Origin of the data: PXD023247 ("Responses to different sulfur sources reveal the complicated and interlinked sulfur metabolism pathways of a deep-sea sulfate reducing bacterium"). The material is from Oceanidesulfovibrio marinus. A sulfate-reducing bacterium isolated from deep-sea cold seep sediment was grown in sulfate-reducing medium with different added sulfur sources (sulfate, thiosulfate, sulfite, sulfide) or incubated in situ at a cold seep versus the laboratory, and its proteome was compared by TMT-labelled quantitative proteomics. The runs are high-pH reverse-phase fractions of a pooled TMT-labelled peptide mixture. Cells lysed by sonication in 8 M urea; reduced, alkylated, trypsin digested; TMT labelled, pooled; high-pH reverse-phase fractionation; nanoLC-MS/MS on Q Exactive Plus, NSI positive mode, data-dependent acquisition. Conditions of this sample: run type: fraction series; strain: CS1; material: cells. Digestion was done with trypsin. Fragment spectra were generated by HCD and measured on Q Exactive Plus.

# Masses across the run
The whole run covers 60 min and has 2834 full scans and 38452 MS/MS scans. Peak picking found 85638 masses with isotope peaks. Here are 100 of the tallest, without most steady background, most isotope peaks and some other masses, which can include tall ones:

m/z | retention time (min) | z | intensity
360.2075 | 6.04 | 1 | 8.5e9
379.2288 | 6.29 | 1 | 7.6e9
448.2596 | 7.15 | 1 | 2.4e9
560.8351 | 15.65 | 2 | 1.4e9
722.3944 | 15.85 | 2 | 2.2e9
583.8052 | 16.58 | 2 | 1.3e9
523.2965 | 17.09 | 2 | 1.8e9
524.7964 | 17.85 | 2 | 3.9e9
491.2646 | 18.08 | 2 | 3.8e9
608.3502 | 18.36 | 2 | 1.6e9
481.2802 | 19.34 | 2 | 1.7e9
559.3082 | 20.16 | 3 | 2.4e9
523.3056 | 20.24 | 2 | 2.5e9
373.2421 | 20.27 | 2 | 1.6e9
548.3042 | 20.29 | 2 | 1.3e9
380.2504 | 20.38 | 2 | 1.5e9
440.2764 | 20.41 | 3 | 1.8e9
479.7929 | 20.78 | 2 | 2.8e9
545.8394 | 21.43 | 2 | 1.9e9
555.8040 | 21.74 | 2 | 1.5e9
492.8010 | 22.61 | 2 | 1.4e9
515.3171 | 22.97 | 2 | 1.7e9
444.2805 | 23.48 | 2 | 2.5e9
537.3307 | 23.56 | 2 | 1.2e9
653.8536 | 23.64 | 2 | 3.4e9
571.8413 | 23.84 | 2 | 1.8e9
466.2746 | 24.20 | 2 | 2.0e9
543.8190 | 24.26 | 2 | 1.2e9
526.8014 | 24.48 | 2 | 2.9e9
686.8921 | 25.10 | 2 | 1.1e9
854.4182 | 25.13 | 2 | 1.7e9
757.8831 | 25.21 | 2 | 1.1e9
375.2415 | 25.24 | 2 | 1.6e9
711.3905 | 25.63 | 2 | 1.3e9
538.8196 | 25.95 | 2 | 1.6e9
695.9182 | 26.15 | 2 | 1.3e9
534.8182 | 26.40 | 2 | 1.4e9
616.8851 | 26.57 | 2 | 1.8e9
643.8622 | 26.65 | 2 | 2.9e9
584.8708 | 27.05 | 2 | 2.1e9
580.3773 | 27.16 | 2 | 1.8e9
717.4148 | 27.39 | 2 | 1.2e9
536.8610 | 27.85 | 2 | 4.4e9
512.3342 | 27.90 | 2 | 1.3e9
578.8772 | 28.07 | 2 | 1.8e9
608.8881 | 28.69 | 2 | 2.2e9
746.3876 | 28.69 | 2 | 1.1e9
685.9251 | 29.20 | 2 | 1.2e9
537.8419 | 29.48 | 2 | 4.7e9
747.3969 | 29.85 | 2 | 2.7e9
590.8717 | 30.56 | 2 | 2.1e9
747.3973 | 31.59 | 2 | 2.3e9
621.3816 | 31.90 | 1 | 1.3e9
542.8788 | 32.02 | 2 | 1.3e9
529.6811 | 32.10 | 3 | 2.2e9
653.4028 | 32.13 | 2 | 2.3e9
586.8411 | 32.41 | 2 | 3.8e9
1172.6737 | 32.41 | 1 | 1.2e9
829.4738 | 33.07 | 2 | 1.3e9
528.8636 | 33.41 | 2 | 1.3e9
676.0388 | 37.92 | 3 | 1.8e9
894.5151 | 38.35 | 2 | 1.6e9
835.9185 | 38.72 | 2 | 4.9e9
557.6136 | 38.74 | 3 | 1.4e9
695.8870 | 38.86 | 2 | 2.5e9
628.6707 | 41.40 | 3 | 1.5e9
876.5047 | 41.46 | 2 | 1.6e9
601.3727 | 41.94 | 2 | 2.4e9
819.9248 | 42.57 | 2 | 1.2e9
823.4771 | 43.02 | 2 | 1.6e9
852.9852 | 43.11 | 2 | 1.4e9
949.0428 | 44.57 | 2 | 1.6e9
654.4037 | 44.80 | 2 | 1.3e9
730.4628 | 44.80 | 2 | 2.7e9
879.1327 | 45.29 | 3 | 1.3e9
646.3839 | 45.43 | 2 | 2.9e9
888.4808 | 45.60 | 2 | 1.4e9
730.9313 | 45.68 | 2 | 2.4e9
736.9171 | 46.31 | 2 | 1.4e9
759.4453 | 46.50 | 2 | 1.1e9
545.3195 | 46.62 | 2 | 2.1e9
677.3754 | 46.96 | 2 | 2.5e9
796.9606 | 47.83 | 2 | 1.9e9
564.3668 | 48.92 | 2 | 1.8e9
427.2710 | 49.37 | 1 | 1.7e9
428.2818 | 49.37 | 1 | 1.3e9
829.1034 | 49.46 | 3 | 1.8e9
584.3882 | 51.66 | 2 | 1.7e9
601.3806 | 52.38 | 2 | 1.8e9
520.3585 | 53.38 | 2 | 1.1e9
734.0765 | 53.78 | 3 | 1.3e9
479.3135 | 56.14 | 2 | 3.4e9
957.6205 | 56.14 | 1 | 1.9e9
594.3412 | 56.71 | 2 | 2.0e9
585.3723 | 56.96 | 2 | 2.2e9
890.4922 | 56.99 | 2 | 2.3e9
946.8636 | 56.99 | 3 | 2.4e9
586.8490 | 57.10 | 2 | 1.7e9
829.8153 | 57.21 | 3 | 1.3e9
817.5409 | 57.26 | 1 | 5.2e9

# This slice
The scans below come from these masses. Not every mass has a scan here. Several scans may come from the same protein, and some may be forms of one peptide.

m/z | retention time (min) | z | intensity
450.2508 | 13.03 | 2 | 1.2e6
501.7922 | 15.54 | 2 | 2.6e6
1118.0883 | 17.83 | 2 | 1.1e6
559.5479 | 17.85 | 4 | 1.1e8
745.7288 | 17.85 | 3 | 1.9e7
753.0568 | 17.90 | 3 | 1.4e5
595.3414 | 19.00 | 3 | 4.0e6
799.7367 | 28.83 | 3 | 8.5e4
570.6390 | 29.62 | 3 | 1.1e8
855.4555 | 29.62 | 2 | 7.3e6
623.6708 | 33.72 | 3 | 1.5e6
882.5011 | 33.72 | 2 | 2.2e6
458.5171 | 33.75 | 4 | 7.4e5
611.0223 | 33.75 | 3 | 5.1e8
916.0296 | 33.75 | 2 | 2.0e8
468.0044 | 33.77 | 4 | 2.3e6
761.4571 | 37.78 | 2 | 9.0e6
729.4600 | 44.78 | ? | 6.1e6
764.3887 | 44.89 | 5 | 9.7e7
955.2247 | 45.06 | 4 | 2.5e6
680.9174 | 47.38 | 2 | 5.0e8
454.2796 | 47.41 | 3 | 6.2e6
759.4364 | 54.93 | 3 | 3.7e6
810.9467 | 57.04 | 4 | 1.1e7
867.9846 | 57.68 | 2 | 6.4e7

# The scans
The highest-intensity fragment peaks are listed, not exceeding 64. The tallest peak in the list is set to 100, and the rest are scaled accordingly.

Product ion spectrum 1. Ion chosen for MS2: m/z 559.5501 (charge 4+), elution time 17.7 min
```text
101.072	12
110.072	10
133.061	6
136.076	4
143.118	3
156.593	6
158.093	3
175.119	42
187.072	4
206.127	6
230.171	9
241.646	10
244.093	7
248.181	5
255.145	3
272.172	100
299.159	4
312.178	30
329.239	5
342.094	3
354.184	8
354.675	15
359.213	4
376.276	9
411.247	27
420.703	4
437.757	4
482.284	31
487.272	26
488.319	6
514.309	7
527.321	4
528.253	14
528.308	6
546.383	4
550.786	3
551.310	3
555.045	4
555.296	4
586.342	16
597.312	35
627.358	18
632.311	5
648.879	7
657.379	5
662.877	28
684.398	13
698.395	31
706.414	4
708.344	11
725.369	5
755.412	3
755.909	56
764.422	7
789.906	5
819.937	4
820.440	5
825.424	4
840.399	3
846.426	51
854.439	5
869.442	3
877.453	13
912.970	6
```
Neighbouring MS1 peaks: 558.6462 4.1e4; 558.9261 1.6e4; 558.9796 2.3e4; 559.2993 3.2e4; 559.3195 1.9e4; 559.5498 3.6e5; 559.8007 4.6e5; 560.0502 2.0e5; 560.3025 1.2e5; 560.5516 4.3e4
Best match: [TMT6plex]-EQVATIRPEAADQDAVHR
Posterior probability: 0.99
Peak annotations: Imm-Q at 101.072, Imm-H at 110.072, y_2++ at 156.593, y_1-NH3 at 158.093, y_1 at 175.119, internal AD at 187.072, y_3++ at 206.127, tag ion at 230.171, y_4++ at 241.646, internal DQ at 244.093, y_5++ at 299.159, y_2 at 312.178, y_6-H2O++ at 354.184, y_6-NH3++ at 354.675, b_1 at 359.213, y_3 at 411.247, y_7++ at 420.703, y_4 at 482.284, b_2 at 487.272, b_7++ at 514.309, precursor-H2O++++ at 555.045, precursor-NH3++++ at 555.296, b_3 at 586.342, y_5 at 597.312, b_9++ at 627.358, b_4 at 657.379, b_10++ at 662.877, b_11++ at 698.395, y_6-NH3 at 708.344, y_6 at 725.369, b_12++ at 755.909, y_14++ at 789.906, b_13++ at 819.937, b_13++ 13C at 820.440, y_15++ at 825.424, y_7 at 840.399, b_14++ at 877.453, b_15++ at 912.970

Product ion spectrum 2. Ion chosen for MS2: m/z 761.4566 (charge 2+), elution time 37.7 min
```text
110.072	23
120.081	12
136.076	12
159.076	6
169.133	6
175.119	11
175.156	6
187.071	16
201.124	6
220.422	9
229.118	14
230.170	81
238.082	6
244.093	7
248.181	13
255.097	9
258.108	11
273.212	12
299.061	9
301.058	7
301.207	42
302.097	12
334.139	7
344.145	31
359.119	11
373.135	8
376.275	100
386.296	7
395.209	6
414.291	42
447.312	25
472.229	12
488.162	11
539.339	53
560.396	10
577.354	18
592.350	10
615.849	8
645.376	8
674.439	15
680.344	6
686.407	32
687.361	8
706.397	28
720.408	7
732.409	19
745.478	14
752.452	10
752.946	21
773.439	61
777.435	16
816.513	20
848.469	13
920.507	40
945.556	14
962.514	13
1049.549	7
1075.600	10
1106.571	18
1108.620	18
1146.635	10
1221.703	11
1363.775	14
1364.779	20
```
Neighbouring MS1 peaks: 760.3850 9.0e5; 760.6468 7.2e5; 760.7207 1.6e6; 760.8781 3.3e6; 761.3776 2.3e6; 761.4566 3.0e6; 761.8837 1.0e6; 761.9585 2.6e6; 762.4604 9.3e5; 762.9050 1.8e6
Best match: [TMT6plex]-ALYEAANLAK[TMT6plex]
Posterior probability: 0.99
Peak annotations: Imm-Y at 136.076, tag ion at 230.170, a_1 at 273.212, b_1 at 301.207, y_1 at 376.275, a_2 at 386.296, b_2 at 414.291, y_2 at 447.312, y_3 at 560.396, b_3 at 577.354, y_4 at 674.439, b_4 at 706.397, y_5 at 745.478, precursor-H2O++ at 752.452, precursor-NH3++ at 752.946, b_5 at 777.435, y_6 at 816.513, b_6 at 848.469, y_7 at 945.556, b_7 at 962.514, b_8 at 1075.600, y_8 at 1108.620, b_9 at 1146.635, y_9 at 1221.703

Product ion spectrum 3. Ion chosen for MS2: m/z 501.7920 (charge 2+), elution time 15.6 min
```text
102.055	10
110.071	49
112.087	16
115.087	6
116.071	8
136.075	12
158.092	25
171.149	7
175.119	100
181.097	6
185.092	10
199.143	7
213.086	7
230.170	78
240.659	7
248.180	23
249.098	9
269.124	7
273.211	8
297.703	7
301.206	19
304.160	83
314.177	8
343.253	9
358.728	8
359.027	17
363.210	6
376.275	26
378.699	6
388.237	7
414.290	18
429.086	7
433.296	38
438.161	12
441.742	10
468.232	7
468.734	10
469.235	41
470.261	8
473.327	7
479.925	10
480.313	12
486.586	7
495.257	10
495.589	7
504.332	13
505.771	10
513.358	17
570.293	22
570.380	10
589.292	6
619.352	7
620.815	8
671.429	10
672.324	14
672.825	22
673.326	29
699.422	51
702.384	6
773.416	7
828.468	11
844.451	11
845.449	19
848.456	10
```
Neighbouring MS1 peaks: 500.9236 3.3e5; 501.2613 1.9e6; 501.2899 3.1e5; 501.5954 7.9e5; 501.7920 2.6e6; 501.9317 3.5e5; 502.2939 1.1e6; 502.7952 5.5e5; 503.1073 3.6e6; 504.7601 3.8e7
Best match: [TMT6plex]-AIVGEER
Posterior probability: 0.99
Peak annotations: Imm-E at 102.055, Imm-R-NH3 at 112.087, y_1-NH3 at 158.092, y_1 at 175.119, tag ion at 230.170, a_1 at 273.211, b_1 at 301.206, y_2 at 304.160, b_2 at 414.290, b_3 at 513.358, b_4 at 570.380, y_5 at 589.292, a_5 at 671.429, b_5 at 699.422, b_6 at 828.468

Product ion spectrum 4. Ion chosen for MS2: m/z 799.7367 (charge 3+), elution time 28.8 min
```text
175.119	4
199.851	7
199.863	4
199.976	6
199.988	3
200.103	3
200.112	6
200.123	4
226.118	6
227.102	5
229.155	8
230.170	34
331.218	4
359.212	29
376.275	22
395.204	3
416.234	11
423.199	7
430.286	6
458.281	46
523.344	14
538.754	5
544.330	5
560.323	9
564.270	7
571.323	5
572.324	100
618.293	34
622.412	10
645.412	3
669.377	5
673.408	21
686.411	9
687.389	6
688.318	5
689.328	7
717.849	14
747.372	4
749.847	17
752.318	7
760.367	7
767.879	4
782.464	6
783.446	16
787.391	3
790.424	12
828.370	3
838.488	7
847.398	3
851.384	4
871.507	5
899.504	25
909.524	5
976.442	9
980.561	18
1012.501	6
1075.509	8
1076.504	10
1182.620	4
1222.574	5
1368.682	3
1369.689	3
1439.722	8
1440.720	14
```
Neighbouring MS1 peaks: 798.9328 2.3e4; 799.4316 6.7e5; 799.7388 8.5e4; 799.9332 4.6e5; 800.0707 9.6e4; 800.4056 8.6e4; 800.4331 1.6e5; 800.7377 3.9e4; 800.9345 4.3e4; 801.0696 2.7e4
Best match: [TMT6plex]-ATGTLPEPPNNPQVGM[Oxidation]QNMR
Posterior probability: 0.50
Could also be: [TMT6plex]-ATGTLPEPPNNPQVGMQNM[Oxidation]R [0.30]; none of these [0.20]
Peak annotations, assuming the first: y_1 at 175.119, tag ion at 230.170, y_9++ at 538.754, b_4 at 560.323, a_5 at 645.412, b_5 at 673.408, y_6-CH4SO at 688.318, y_13-CH4SO++ at 717.849, y_13++ at 749.847, y_6 at 752.318, y_7-CH4SO at 787.391, y_7 at 851.384, a_7 at 871.507, b_7 at 899.504, y_9-CH4SO at 1012.501, y_9 at 1076.504

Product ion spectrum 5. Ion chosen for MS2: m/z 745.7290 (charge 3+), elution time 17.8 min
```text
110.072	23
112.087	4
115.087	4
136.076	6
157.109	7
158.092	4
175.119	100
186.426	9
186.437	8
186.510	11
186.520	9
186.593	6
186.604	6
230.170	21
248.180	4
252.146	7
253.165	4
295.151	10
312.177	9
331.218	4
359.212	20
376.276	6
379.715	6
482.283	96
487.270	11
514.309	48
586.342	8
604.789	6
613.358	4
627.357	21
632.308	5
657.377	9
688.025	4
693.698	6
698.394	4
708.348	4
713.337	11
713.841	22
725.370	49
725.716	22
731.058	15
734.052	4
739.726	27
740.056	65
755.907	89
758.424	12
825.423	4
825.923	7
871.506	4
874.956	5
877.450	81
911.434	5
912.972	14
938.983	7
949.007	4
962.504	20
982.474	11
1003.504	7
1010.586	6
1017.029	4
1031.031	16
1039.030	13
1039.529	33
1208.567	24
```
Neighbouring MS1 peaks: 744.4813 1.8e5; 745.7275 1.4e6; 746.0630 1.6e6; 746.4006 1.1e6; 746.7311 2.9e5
Same neutral mass as scan 1, at another charge and at about the same time. The peaks in common include scan 1's b_12++, b_14++, b_15++, y_1, y_2, y_4, y_6 and y_15++.
Best match: [TMT6plex]-EQVATIRPEAADQDAVHR
Posterior probability: 0.99
Peak annotations: Imm-H at 110.072, Imm-R-NH3 at 112.087, y_1-H2O at 157.109, y_1-NH3 at 158.092, y_1 at 175.119, tag ion at 230.170, y_2-NH3 at 295.151, y_2 at 312.177, a_1 at 331.218, b_1 at 359.212, y_4 at 482.283, b_2 at 487.270, b_7++ at 514.309, b_3 at 586.342, y_11++ at 604.789, b_9++ at 627.357, b_4 at 657.377, b_11++ at 698.394, y_6-NH3 at 708.348, y_6 at 725.370, precursor-H2O+++ at 739.726, precursor-NH3+++ at 740.056, b_12++ at 755.907, b_5 at 758.424, y_15++ at 825.423, y_15++ 13C at 825.923, b_6 at 871.506, y_16++ at 874.956, b_14++ at 877.450, y_8 at 911.434, b_15++ at 912.972, y_17++ at 938.983, b_16++ at 962.504, y_9 at 982.474, b_7-NH3 at 1010.586, b_17++ at 1031.031, y_11 at 1208.567

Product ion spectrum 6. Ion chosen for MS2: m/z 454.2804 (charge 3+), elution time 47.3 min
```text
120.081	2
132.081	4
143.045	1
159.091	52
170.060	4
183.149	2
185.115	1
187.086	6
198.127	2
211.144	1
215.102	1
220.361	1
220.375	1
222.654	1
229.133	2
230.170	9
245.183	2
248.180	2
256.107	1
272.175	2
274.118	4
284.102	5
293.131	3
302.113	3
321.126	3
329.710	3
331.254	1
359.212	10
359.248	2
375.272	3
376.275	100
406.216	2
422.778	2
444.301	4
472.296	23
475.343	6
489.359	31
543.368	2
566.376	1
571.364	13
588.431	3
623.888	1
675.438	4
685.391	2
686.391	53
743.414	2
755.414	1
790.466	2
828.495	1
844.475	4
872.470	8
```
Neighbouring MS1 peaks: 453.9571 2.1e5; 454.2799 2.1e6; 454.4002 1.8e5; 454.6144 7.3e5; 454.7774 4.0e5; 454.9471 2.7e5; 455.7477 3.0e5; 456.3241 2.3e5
Best match: [TMT6plex]-EIVDWIK[TMT6plex]
Posterior probability: 0.99
Peak annotations: Imm-W at 159.091, internal VD at 215.102, tag ion at 230.170, y_2++ at 245.183, internal DW-CO at 274.118, internal DW at 302.113, y_3-NH3++ at 329.710, b_1 at 359.212, y_1-NH3 at 359.248, y_1 at 376.275, a_2 at 444.301, b_2 at 472.296, y_2 at 489.359, a_3 at 543.368, b_3 at 571.364, y_3 at 675.438, b_4 at 686.391, y_4 at 790.466, a_5 at 844.475, b_5 at 872.470

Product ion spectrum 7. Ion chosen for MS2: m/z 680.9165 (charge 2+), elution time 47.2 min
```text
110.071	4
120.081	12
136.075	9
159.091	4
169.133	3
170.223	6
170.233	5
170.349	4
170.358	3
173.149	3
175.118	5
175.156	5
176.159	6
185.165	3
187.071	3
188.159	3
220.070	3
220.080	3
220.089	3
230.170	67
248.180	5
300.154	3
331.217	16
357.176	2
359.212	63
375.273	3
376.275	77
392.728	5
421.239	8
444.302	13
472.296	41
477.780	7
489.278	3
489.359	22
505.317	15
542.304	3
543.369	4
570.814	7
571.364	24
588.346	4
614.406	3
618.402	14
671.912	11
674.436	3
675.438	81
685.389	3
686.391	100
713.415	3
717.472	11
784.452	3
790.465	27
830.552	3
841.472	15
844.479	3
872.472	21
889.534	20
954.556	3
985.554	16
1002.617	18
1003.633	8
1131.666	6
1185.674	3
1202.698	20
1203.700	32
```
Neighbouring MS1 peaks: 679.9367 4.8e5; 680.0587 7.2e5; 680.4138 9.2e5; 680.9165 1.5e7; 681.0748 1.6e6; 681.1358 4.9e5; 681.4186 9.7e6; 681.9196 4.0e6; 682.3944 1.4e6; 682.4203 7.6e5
Same neutral mass as scan 6, at another charge and at about the same time. Shared peaks include that scan's b_2, b_3, b_4, b_5, y_1, y_2, y_3 and y_4.
Best match: [TMT6plex]-EIVDWIK[TMT6plex]
Posterior probability: 0.99
Peak annotations: Imm-W at 159.091, tag ion at 230.170, a_1 at 331.217, b_1 at 359.212, y_1 at 376.275, a_2 at 444.302, b_2 at 472.296, y_2 at 489.359, a_3 at 543.369, b_3 at 571.364, precursor-H2O++ at 671.912, y_3 at 675.438, b_4 at 686.391, y_4 at 790.465, a_5 at 844.479, b_5 at 872.472, y_5 at 889.534, b_6 at 985.554, y_6 at 1002.617
Further peaks fit a co-eluting peptide: [TMT6plex]-QIAGNAGLEGAIVLEK[TMT6plex], 3+, precursor 681.08. Ions: y_2 at 505.317, y_3 at 618.402, b_5 at 713.415, y_4 at 717.472, b_6 at 784.452, y_5 at 830.552, b_7 at 841.472, b_8 at 954.556

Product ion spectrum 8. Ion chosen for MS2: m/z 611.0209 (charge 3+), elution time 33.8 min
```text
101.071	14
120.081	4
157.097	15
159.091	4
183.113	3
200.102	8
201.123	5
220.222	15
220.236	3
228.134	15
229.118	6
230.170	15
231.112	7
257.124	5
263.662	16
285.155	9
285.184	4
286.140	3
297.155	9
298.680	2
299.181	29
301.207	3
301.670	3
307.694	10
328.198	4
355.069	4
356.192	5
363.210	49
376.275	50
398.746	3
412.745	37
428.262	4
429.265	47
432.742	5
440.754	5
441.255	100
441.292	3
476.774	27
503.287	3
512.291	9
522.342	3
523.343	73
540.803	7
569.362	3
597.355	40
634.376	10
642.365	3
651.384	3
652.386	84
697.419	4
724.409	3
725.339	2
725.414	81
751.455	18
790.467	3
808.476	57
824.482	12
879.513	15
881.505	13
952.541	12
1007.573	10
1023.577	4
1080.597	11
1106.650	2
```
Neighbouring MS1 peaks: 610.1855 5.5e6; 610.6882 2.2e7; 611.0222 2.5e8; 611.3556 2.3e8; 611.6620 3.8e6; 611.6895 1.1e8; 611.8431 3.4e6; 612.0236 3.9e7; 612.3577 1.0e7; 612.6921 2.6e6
Best match: [TMT6plex]-AQPAQVGAAGVEFK[TMT6plex]
Posterior probability: 0.99
Peak annotations: Imm-Q at 101.071, Imm-F at 120.081, internal VG at 157.097, internal AQ at 200.102, internal VE-CO at 201.123, internal QV at 228.134, internal VE at 229.118, tag ion at 230.170, internal GAAG at 257.124, internal QVG at 285.155, internal GVE at 286.140, internal QPA at 297.155, b_1 at 301.207, internal AQVG at 356.192, y_1 at 376.275, b_2 at 429.265, y_2 at 523.343, a_4 at 569.362, b_4 at 597.355, y_3-H2O at 634.376, y_3 at 652.386, a_5 at 697.419, b_5 at 725.414, y_4 at 751.455, y_5-H2O at 790.467, y_5 at 808.476, b_6 at 824.482, y_6 at 879.513, b_7 at 881.505, b_8 at 952.541, y_8 at 1007.573, b_9 at 1023.577, b_10 at 1080.597, y_9 at 1106.650

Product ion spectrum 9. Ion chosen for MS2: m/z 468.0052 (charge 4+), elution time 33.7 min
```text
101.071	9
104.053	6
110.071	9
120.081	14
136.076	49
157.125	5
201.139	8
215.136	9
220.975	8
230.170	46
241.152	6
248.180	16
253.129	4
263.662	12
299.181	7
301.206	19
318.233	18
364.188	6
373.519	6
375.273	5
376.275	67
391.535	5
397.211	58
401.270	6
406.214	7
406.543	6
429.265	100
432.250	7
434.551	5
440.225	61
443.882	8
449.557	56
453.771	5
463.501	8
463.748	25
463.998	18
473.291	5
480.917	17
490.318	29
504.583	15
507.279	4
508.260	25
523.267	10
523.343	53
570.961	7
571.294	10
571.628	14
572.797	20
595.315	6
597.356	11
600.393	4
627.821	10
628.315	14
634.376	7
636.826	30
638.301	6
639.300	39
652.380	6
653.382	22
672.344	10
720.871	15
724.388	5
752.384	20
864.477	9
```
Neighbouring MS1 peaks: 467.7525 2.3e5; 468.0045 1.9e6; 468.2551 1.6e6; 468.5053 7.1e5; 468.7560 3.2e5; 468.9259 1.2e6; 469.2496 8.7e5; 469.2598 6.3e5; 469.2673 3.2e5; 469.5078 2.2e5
Relative to scan 8, the neutral mass is about 37.95 Da heavier. The peaks in common include that scan's b_1, b_2, b_4, y_1 and y_2.
Best match: [TMT6plex]-AQPAQVGAAGVEFK[TMT6plex] with a calcium ion in place of two protons (+37.947 Da) (unlocalised)
Posterior probability: 0.90
Peak annotations: Imm-Q at 101.071, Imm-F at 120.081, tag ion at 230.170, b_1 at 301.206, y_1 at 376.275, a_2 at 401.270, b_2 at 429.265, precursor-H2O++++ at 463.501, precursor-NH3++++ at 463.748, precursor-NH3++++ 13C at 463.998, y_8++ at 523.267, y_2 at 523.343, y_9++ at 572.797, b_4 at 597.356, y_10-H2O++ at 627.821, y_10-NH3++ at 628.315, y_10++ at 636.826, y_11++ at 672.344, y_12++ at 720.871, b_7-NH3 at 864.477

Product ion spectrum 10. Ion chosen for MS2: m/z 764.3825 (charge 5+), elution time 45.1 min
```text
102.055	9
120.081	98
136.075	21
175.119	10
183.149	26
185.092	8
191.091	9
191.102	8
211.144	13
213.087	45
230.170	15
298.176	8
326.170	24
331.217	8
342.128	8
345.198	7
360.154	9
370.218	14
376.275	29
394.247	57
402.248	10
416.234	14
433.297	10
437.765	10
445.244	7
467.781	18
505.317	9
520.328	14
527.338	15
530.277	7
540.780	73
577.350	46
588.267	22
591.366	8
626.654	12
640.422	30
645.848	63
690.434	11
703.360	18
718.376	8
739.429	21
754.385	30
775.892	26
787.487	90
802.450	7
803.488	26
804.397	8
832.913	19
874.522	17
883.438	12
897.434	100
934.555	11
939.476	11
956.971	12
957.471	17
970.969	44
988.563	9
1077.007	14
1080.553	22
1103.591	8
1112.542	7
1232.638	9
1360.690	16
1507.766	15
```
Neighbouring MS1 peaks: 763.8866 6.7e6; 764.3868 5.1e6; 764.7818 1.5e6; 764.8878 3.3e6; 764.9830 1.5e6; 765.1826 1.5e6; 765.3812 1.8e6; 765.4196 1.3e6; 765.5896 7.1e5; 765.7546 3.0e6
Best match: [TMT6plex]-DNAPQGVRPAAEDGGEFPDLFDPLPDEPHEK[TMT6plex]
Posterior probability: 0.98
Peak annotations: Imm-E at 102.055, Imm-F at 120.081, internal PL-CO at 183.149, internal PD-CO at 185.092, internal PL at 211.144, internal PD at 213.087, tag ion at 230.170, internal PDL at 326.170, internal PDE at 342.128, b_1 at 345.198, internal FPD at 360.154, y_4++ at 370.218, y_1 at 376.275, y_2 at 505.317, b_3 at 530.277, y_7++ at 540.780, internal PDLFD at 588.267, y_14+++ at 626.654, y_9++ at 645.848, y_10++ at 703.360, b_12++ at 718.376, y_4 at 739.429, b_13++ at 775.892, b_14++ at 804.397, b_15++ at 832.913, b_16++ at 897.434, y_14++ at 939.476, b_17++ at 970.969, b_19++ at 1077.007, y_7 at 1080.553

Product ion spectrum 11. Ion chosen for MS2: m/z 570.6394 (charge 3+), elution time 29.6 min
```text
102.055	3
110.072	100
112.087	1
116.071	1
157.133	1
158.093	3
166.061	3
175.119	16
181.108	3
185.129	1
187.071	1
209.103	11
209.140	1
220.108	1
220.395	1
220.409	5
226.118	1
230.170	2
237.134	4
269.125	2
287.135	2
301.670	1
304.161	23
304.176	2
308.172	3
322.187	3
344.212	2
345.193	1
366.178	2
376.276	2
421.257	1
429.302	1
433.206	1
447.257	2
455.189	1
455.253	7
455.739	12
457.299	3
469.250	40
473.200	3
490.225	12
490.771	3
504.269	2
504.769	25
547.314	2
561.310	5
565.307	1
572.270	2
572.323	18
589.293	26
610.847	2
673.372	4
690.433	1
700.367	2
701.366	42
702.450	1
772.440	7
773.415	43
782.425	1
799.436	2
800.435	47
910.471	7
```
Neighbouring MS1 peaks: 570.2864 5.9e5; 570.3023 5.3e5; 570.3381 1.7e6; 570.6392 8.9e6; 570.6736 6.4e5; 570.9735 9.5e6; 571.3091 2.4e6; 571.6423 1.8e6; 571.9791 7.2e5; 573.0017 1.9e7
Against scan 3, this peptide measures about 707.33 Da heavier. Shared peaks include scan 3's y_1, y_2 and y_5.
Best match: [TMT6plex]-NLDEVHAIVGEER
Posterior probability: 0.99
Peak annotations: Imm-E at 102.055, Imm-H at 110.072, Imm-R-NH3 at 112.087, internal AI-CO at 157.133, y_1-NH3 at 158.093, y_1 at 175.119, internal HA-CO at 181.108, internal AI at 185.129, internal GE at 187.071, internal HA at 209.103, internal VH-CO at 209.140, tag ion at 230.170, internal VH at 237.134, y_2-NH3 at 287.135, y_2 at 304.161, internal VHA at 308.172, internal HAI at 322.187, b_1 at 344.212, internal EVH at 366.178, internal VHAI at 421.257, a_2 at 429.302, y_3 at 433.206, y_8++ at 455.739, b_2 at 457.299, b_6++ at 469.250, y_4-NH3 at 473.200, y_4 at 490.225, b_7++ at 504.769, b_8++ at 561.310, y_5-NH3 at 572.270, b_3 at 572.323, y_5 at 589.293, b_9++ at 610.847, a_4 at 673.372, b_4 at 701.366, a_5 at 772.440, y_7 at 773.415, b_5-H2O at 782.425, b_5 at 800.435, y_8 at 910.471

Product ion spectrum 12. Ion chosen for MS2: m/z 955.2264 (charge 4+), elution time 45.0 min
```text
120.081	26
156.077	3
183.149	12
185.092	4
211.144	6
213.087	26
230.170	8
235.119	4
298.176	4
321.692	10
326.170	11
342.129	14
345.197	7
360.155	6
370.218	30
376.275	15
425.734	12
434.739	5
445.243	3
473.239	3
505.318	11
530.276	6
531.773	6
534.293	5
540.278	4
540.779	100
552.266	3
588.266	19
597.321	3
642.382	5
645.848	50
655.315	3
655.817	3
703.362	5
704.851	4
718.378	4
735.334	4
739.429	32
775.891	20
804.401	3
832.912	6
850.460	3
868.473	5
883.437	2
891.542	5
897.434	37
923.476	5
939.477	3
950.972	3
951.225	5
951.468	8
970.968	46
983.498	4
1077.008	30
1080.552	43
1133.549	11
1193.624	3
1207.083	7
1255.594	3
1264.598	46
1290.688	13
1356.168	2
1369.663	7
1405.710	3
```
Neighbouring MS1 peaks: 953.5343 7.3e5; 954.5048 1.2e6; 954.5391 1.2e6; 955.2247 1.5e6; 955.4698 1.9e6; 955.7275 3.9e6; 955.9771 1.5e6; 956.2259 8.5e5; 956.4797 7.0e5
Same neutral mass as scan 10, in a different charge state and at about the same time. Recurring here: scan 10's y_2, y_4, y_4++, y_7, y_7++, y_9++, y_10++ and y_14++.
Best match: [TMT6plex]-DNAPQGVRPAAEDGGEFPDLFDPLPDEPHEK[TMT6plex]
Posterior probability: 0.99
Peak annotations: Imm-F at 120.081, internal PL-CO at 183.149, internal PD-CO at 185.092, internal PL at 211.144, internal PD at 213.087, tag ion at 230.170, internal PH at 235.119, y_3++ at 321.692, internal PDL at 326.170, internal PDE at 342.129, b_1 at 345.197, internal FPD at 360.155, y_4++ at 370.218, y_1 at 376.275, y_5-H2O++ at 425.734, y_5++ at 434.739, internal FPDL at 473.239, y_2 at 505.318, b_3 at 530.276, y_7-H2O++ at 531.773, b_8++ at 534.293, y_7++ at 540.779, internal PLPDE at 552.266, internal PDLFD at 588.266, y_8++ at 597.321, y_3 at 642.382, y_9++ at 645.848, y_10++ at 703.362, b_12++ at 718.378, y_4 at 739.429, b_13++ at 775.891, b_14++ at 804.401, b_15++ at 832.912, y_5-H2O at 850.460, y_5 at 868.473, b_16++ at 897.434, y_14++ at 939.477, precursor-NH3++++ at 950.972, precursor-NH3++++ 13C at 951.225, precursor-NH3++++ 13C2 at 951.468, b_17++ at 970.968, y_6 at 983.498, b_19++ at 1077.008, y_7 at 1080.552, b_20++ at 1133.549, b_21++ at 1207.083, b_22-H2O++ at 1255.594, b_22++ at 1264.598, y_9 at 1290.688, b_24++ at 1369.663, y_10 at 1405.710

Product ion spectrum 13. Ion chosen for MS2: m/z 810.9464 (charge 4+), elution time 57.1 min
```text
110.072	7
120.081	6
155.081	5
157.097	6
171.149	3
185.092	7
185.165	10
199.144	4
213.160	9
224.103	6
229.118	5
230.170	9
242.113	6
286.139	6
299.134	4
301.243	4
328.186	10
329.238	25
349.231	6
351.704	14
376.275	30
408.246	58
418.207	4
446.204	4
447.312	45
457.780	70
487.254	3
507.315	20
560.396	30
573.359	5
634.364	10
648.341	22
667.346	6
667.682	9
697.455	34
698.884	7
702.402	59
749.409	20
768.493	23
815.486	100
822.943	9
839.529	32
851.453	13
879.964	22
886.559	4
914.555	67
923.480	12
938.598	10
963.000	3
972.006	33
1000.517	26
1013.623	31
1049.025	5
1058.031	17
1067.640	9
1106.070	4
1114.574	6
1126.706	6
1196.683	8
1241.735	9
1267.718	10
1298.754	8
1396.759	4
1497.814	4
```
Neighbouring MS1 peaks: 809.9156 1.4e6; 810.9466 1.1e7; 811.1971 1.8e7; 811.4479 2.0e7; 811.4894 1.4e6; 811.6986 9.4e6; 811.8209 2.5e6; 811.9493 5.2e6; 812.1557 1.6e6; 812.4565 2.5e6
Best match: [TMT6plex]-VPFELVVLDGPSGGFTEAEEVAAHLAK[TMT6plex]
Posterior probability: 0.99
Peak annotations: Imm-H at 110.072, Imm-F at 120.081, internal GP at 155.081, internal PS-CO at 157.097, internal VV-CO at 171.149, internal PS at 185.092, internal LV-CO at 185.165, internal VV at 199.144, internal LV at 213.160, internal GPS-H2O at 224.103, internal LD at 229.118, tag ion at 230.170, internal GPS at 242.113, internal LDG at 286.139, internal GPSG at 299.134, a_1 at 301.243, internal VLD at 328.186, b_1 at 329.238, y_4++ at 349.231, y_1 at 376.275, internal PSGGF at 446.204, y_2 at 447.312, internal PFEL at 487.254, y_3 at 560.396, b_3 at 573.359, y_10++ at 634.364, y_17+++ at 648.341, y_18+++ at 667.346, y_18+++ 13C at 667.682, y_4 at 697.455, y_11++ at 698.884, b_4 at 702.402, y_12++ at 749.409, y_5 at 768.493, b_5 at 815.486, y_13++ at 822.943, y_6 at 839.529, y_14++ at 851.453, y_15++ at 879.964, a_6 at 886.559, b_6 at 914.555, y_16++ at 923.480, y_7 at 938.598, y_17-H2O++ at 963.000, y_17++ at 972.006, y_18++ at 1000.517, b_7 at 1013.623, y_19-H2O++ at 1049.025, y_19++ at 1058.031, y_8 at 1067.640, y_20++ at 1114.574, b_8 at 1126.706, y_9 at 1196.683, b_9 at 1241.735, y_10 at 1267.718, b_10 at 1298.754, y_11 at 1396.759, y_12 at 1497.814

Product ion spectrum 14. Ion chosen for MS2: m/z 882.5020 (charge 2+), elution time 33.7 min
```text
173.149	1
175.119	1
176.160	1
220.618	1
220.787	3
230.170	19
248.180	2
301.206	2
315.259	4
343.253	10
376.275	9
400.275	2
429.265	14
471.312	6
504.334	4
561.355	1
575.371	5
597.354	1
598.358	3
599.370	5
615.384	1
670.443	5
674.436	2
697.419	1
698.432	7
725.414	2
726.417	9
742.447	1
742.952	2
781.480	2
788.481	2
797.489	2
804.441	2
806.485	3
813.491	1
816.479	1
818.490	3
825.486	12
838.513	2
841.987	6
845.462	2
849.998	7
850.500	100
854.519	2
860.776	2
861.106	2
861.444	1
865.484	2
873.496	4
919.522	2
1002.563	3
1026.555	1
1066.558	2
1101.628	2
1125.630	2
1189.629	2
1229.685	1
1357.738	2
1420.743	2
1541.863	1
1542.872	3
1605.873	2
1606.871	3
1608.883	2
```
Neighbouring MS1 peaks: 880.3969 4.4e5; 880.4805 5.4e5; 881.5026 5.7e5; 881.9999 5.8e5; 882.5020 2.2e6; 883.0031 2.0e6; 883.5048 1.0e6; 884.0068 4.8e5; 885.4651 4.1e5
Best match: [TMT6plex]-LQQVM[Oxidation]MNVAQK[TMT6plex]
Posterior probability: 0.98
Peak annotations: tag ion at 230.170, a_1 at 315.259, b_1 at 343.253, y_1 at 376.275, b_2 at 471.312, y_2 at 504.334, y_3 at 575.371, b_3 at 599.370, a_4 at 670.443, y_4 at 674.436, b_4 at 698.432, b_5-CH4SO at 781.480, y_5 at 788.481, precursor-CH4SO++ at 850.500, precursor-H2O++ at 873.496, y_6 at 919.522, y_7-CH4SO at 1002.563, b_7-CH4SO at 1026.555, y_7 at 1066.558, y_8-CH4SO at 1101.628, b_8-CH4SO at 1125.630, b_8 at 1189.629, y_9-CH4SO at 1229.685, y_10-CH4SO at 1357.738

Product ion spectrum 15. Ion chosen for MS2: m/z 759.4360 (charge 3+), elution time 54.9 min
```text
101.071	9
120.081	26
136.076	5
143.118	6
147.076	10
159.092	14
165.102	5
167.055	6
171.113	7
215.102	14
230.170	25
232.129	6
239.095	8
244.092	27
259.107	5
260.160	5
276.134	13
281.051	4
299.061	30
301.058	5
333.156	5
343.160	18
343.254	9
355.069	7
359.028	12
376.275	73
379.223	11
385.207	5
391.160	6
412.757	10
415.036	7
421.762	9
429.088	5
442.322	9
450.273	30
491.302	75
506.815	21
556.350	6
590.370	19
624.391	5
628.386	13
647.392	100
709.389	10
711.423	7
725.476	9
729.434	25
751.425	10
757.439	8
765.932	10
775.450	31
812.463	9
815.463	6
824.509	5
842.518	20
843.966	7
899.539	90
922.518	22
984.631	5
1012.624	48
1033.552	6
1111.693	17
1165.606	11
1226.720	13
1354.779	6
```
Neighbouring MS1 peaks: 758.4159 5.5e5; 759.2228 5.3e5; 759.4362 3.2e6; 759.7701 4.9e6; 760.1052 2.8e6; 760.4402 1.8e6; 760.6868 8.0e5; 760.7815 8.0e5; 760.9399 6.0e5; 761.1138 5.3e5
Best match: [TMT6plex]-IVGETLGIVDQFQGVDK[TMT6plex]
Posterior probability: 0.99
Peak annotations: Imm-Q at 101.071, Imm-F at 120.081, internal LG-CO at 143.118, internal LG at 171.113, internal VD at 215.102, tag ion at 230.170, internal DQ at 244.092, internal QF at 276.134, internal FQG at 333.156, internal VDQ at 343.160, b_1 at 343.254, y_1 at 376.275, y_5-H2O++ at 379.223, internal GIVD at 385.207, internal DQF at 391.160, b_2 at 442.322, y_2 at 491.302, y_3 at 590.370, b_4 at 628.386, y_4 at 647.392, b_5-H2O at 711.423, b_5 at 729.434, y_5-H2O at 757.439, y_5 at 775.450, b_6-H2O at 824.509, b_6 at 842.518, b_7 at 899.539, y_6 at 922.518, a_8 at 984.631, b_8 at 1012.624, y_7-NH3 at 1033.552, b_9 at 1111.693, y_8 at 1165.606, b_10 at 1226.720, b_11 at 1354.779

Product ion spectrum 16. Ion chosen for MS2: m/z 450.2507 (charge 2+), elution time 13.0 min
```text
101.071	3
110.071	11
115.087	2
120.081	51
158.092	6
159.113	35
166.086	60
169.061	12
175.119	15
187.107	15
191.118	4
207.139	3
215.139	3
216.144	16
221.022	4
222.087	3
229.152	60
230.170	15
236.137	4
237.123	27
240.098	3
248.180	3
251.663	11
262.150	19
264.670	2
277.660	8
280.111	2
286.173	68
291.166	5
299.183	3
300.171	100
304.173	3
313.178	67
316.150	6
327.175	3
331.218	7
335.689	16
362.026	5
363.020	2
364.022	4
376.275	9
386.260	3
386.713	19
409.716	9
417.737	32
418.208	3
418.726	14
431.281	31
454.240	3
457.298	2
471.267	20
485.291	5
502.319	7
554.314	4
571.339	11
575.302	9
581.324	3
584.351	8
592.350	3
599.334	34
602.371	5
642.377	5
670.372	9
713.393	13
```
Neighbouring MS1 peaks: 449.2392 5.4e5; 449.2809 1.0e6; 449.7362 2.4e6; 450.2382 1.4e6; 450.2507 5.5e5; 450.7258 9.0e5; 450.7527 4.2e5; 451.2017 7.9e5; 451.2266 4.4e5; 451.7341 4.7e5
Best match: SVELPAQR
Posterior probability: 0.55
Could also be: none of these [0.45]
Peak annotations: Imm-Q at 101.071, y_1-NH3 at 158.092, a_2 at 159.113, y_1 at 175.119, b_2 at 187.107, y_4++ at 236.137, b_3 at 316.150, y_4-NH3 at 454.240, y_4 at 471.267, y_5 at 584.351, y_6 at 713.393

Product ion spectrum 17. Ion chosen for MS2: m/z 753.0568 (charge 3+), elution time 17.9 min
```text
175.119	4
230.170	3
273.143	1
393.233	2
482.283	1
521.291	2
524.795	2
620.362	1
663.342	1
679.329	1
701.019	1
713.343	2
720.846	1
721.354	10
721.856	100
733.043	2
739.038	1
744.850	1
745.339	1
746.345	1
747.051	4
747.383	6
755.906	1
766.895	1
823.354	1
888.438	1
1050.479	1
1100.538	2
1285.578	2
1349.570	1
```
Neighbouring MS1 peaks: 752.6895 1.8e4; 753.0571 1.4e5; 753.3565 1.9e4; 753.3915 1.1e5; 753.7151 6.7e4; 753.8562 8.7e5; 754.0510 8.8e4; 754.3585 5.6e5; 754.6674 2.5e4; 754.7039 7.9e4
Best match: [TMT6plex]-EQVATIRPEAADQDAVHR with a sodium ion in place of a proton (+21.982 Da) (unlocalised)
Posterior probability: 0.40
Could also be: none of these [0.60]
Peak annotations: y_1 at 175.119, tag ion at 230.170, y_3-H2O at 393.233, y_4 at 482.283, precursor-H2O+++ at 747.051, precursor-NH3+++ at 747.383, b_12++ at 766.895, y_7-NH3 at 823.354, b_14++ at 888.438

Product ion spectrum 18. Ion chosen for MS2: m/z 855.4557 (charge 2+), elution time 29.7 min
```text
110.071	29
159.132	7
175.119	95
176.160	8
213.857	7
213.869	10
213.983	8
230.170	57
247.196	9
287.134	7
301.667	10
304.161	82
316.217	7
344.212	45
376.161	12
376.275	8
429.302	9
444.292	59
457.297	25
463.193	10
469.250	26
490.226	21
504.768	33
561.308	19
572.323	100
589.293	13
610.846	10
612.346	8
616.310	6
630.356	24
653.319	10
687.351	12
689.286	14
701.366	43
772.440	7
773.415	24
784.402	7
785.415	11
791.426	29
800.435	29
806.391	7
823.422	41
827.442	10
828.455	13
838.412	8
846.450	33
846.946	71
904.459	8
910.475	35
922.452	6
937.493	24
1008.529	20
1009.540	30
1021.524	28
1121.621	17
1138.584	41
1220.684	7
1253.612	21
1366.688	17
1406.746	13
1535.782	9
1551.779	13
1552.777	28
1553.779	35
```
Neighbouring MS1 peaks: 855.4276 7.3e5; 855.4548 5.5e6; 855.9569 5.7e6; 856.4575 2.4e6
Same neutral mass as scan 11, at another charge and at about the same time. Recurring here: scan 11's b_8++, b_9++, y_1, y_2, y_4, y_5, y_7 and y_8.
Best match: [TMT6plex]-NLDEVHAIVGEER
Posterior probability: 0.99
Peak annotations: Imm-H at 110.071, y_1 at 175.119, tag ion at 230.170, y_2-NH3 at 287.134, y_2 at 304.161, a_1 at 316.217, b_1 at 344.212, a_2 at 429.302, b_2 at 457.297, b_6++ at 469.250, y_4 at 490.226, b_7++ at 504.768, b_8++ at 561.308, b_3 at 572.323, y_5 at 589.293, b_9++ at 610.846, b_10-H2O++ at 630.356, b_4 at 701.366, a_5 at 772.440, y_7 at 773.415, b_5 at 800.435, precursor-H2O++ at 846.450, precursor-NH3++ at 846.946, y_8 at 910.475, b_6 at 937.493, b_7 at 1008.529, y_9 at 1009.540, b_8 at 1121.621, y_10 at 1138.584, b_9 at 1220.684, y_11 at 1253.612, y_12 at 1366.688, b_11 at 1406.746, b_12 at 1535.782

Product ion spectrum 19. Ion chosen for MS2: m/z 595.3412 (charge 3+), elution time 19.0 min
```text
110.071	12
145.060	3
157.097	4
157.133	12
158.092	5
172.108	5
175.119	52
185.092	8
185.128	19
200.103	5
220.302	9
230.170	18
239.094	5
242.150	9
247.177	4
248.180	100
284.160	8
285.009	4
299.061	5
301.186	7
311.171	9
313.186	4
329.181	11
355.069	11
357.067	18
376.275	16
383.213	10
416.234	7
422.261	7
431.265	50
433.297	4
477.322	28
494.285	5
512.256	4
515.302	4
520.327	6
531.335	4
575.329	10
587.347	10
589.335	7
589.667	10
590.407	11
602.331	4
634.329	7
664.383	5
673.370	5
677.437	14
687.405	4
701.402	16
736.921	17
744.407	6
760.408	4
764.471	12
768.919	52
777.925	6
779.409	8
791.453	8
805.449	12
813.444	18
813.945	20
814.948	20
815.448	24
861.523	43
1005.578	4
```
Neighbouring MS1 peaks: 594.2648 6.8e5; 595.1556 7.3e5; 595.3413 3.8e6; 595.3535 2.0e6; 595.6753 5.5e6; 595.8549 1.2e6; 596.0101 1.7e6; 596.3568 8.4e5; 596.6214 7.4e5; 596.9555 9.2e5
Best match: no confident match

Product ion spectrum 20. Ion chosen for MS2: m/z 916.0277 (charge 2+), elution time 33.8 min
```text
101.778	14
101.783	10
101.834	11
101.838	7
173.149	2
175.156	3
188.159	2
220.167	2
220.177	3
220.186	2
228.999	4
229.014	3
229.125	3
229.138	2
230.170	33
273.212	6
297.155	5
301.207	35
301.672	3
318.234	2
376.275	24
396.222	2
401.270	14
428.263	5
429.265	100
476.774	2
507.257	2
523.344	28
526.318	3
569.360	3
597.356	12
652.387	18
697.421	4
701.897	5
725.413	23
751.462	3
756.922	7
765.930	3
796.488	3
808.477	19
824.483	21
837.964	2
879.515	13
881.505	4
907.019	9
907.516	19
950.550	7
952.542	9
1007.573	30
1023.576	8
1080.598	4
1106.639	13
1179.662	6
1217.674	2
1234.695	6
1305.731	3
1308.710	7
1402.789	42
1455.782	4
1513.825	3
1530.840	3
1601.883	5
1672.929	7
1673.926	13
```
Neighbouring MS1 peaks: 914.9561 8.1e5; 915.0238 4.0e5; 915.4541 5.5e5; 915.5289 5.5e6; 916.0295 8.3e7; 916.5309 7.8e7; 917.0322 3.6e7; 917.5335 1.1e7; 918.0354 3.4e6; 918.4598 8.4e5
Same neutral mass as scan 8, at another charge and at about the same time. Shared peaks include that scan's y_1, y_2, y_3, y_4, y_5, y_6, y_8 and y_9.
Best match: [TMT6plex]-AQPAQVGAAGVEFK[TMT6plex]
Posterior probability: 0.99
Peak annotations: tag ion at 230.170, a_1 at 273.212, internal QPA at 297.155, b_1 at 301.207, y_1 at 376.275, internal PAQV at 396.222, a_2 at 401.270, b_2 at 429.265, y_2 at 523.344, b_3 at 526.318, a_4 at 569.360, b_4 at 597.356, y_3 at 652.387, a_5 at 697.421, y_12++ at 701.897, b_5 at 725.413, y_4 at 751.462, y_13-H2O++ at 756.922, y_13++ at 765.930, a_6 at 796.488, y_5 at 808.477, b_6 at 824.483, y_6 at 879.515, b_7 at 881.505, precursor-H2O++ at 907.019, precursor-NH3++ at 907.516, y_7 at 950.550, b_8 at 952.542, y_8 at 1007.573, b_9 at 1023.576, b_10 at 1080.598, y_9 at 1106.639, b_11 at 1179.662, y_10-NH3 at 1217.674, y_10 at 1234.695, y_11 at 1305.731, b_12 at 1308.710, y_12 at 1402.789, b_13 at 1455.782, y_13-NH3 at 1513.825, y_13 at 1530.840

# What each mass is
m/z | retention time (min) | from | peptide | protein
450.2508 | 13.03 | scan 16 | SVELPAQR (uncertain) | Electron transfer flavoprotein subunit beta (A0A6P1ZL71), if the peptide is right
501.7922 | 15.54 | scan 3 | [TMT6plex]-AIVGEER | SDR family oxidoreductase (A0ABX6NAR6)
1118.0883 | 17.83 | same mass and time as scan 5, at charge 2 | [TMT6plex]-EQVATIRPEAADQDAVHR | SDR family oxidoreductase (A0ABX6NAR6)
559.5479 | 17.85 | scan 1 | [TMT6plex]-EQVATIRPEAADQDAVHR | SDR family oxidoreductase (A0ABX6NAR6)
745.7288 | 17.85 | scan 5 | [TMT6plex]-EQVATIRPEAADQDAVHR | SDR family oxidoreductase (A0ABX6NAR6)
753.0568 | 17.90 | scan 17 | [TMT6plex]-EQVATIRPEAADQDAVHR, carrying a sodium ion in place of a proton (+21.982 Da) at an undetermined site (only a guess) | SDR family oxidoreductase (A0ABX6NAR6), if the peptide is right
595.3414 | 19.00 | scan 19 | unassigned | -
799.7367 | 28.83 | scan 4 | [TMT6plex]-ATGTLPEPPNNPQVGM[Oxidation]QNMR (uncertain) | Electron transfer flavoprotein subunit beta (A0A6P1ZL71), if the peptide is right
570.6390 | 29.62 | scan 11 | [TMT6plex]-NLDEVHAIVGEER | SDR family oxidoreductase (A0ABX6NAR6)
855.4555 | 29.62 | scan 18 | [TMT6plex]-NLDEVHAIVGEER | SDR family oxidoreductase (A0ABX6NAR6)
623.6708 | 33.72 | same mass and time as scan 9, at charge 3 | [TMT6plex]-AQPAQVGAAGVEFK[TMT6plex] and a calcium ion in place of two protons (+37.947 Da), position not fixed by the fragments | Electron transfer flavoprotein subunit beta (A0A6P1ZL71)
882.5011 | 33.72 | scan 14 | [TMT6plex]-LQQVM[Oxidation]MNVAQK[TMT6plex] | Electron transfer flavoprotein subunit beta (A0A6P1ZL71)
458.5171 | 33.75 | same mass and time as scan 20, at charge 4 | [TMT6plex]-AQPAQVGAAGVEFK[TMT6plex] | Electron transfer flavoprotein subunit beta (A0A6P1ZL71)
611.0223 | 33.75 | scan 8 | [TMT6plex]-AQPAQVGAAGVEFK[TMT6plex] | Electron transfer flavoprotein subunit beta (A0A6P1ZL71)
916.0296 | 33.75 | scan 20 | [TMT6plex]-AQPAQVGAAGVEFK[TMT6plex] | Electron transfer flavoprotein subunit beta (A0A6P1ZL71)
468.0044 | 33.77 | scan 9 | [TMT6plex]-AQPAQVGAAGVEFK[TMT6plex] with a calcium ion in place of two protons (+37.947 Da) (unlocalised) | Electron transfer flavoprotein subunit beta (A0A6P1ZL71)
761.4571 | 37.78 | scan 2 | [TMT6plex]-ALYEAANLAK[TMT6plex] | Electron transfer flavoprotein subunit beta (A0A6P1ZL71)
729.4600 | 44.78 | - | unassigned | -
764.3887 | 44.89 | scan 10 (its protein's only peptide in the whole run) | [TMT6plex]-DNAPQGVRPAAEDGGEFPDLFDPLPDEPHEK[TMT6plex] | PH domain-containing protein (A0ABX6NKT6) (rests on one peptide)
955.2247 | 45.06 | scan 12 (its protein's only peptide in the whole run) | [TMT6plex]-DNAPQGVRPAAEDGGEFPDLFDPLPDEPHEK[TMT6plex] | PH domain-containing protein (A0ABX6NKT6) (rests on one peptide)
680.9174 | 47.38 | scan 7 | [TMT6plex]-EIVDWIK[TMT6plex] | Electron transfer flavoprotein subunit beta (A0A6P1ZL71)
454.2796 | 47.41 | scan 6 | [TMT6plex]-EIVDWIK[TMT6plex] | Electron transfer flavoprotein subunit beta (A0A6P1ZL71)
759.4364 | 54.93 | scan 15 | [TMT6plex]-IVGETLGIVDQFQGVDK[TMT6plex] | Electron transfer flavoprotein subunit beta (A0A6P1ZL71)
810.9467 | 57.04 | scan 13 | [TMT6plex]-VPFELVVLDGPSGGFTEAEEVAAHLAK[TMT6plex] | Electron transfer flavoprotein subunit beta (A0A6P1ZL71)
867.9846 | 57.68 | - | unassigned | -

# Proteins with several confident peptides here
- Scans 1, 3, 5, 11 and 18: 3 peptides of SDR family oxidoreductase (E8L03_01530, A0ABX6NAR6). These scans cover residues 63-75 and 291-308 of its 353 residues. Scan 17 may belong here too.
- Scans 2, 6, 7, 8, 9, 13, 14, 15 and 20: 6 peptides of Electron transfer flavoprotein subunit beta (DQK91_00990, A0A6P1ZL71). These scans cover residues 47-56, 74-111, 143-159, 222-235 and 260-266 of its 267 residues. Scans 4 and 16 may belong here too.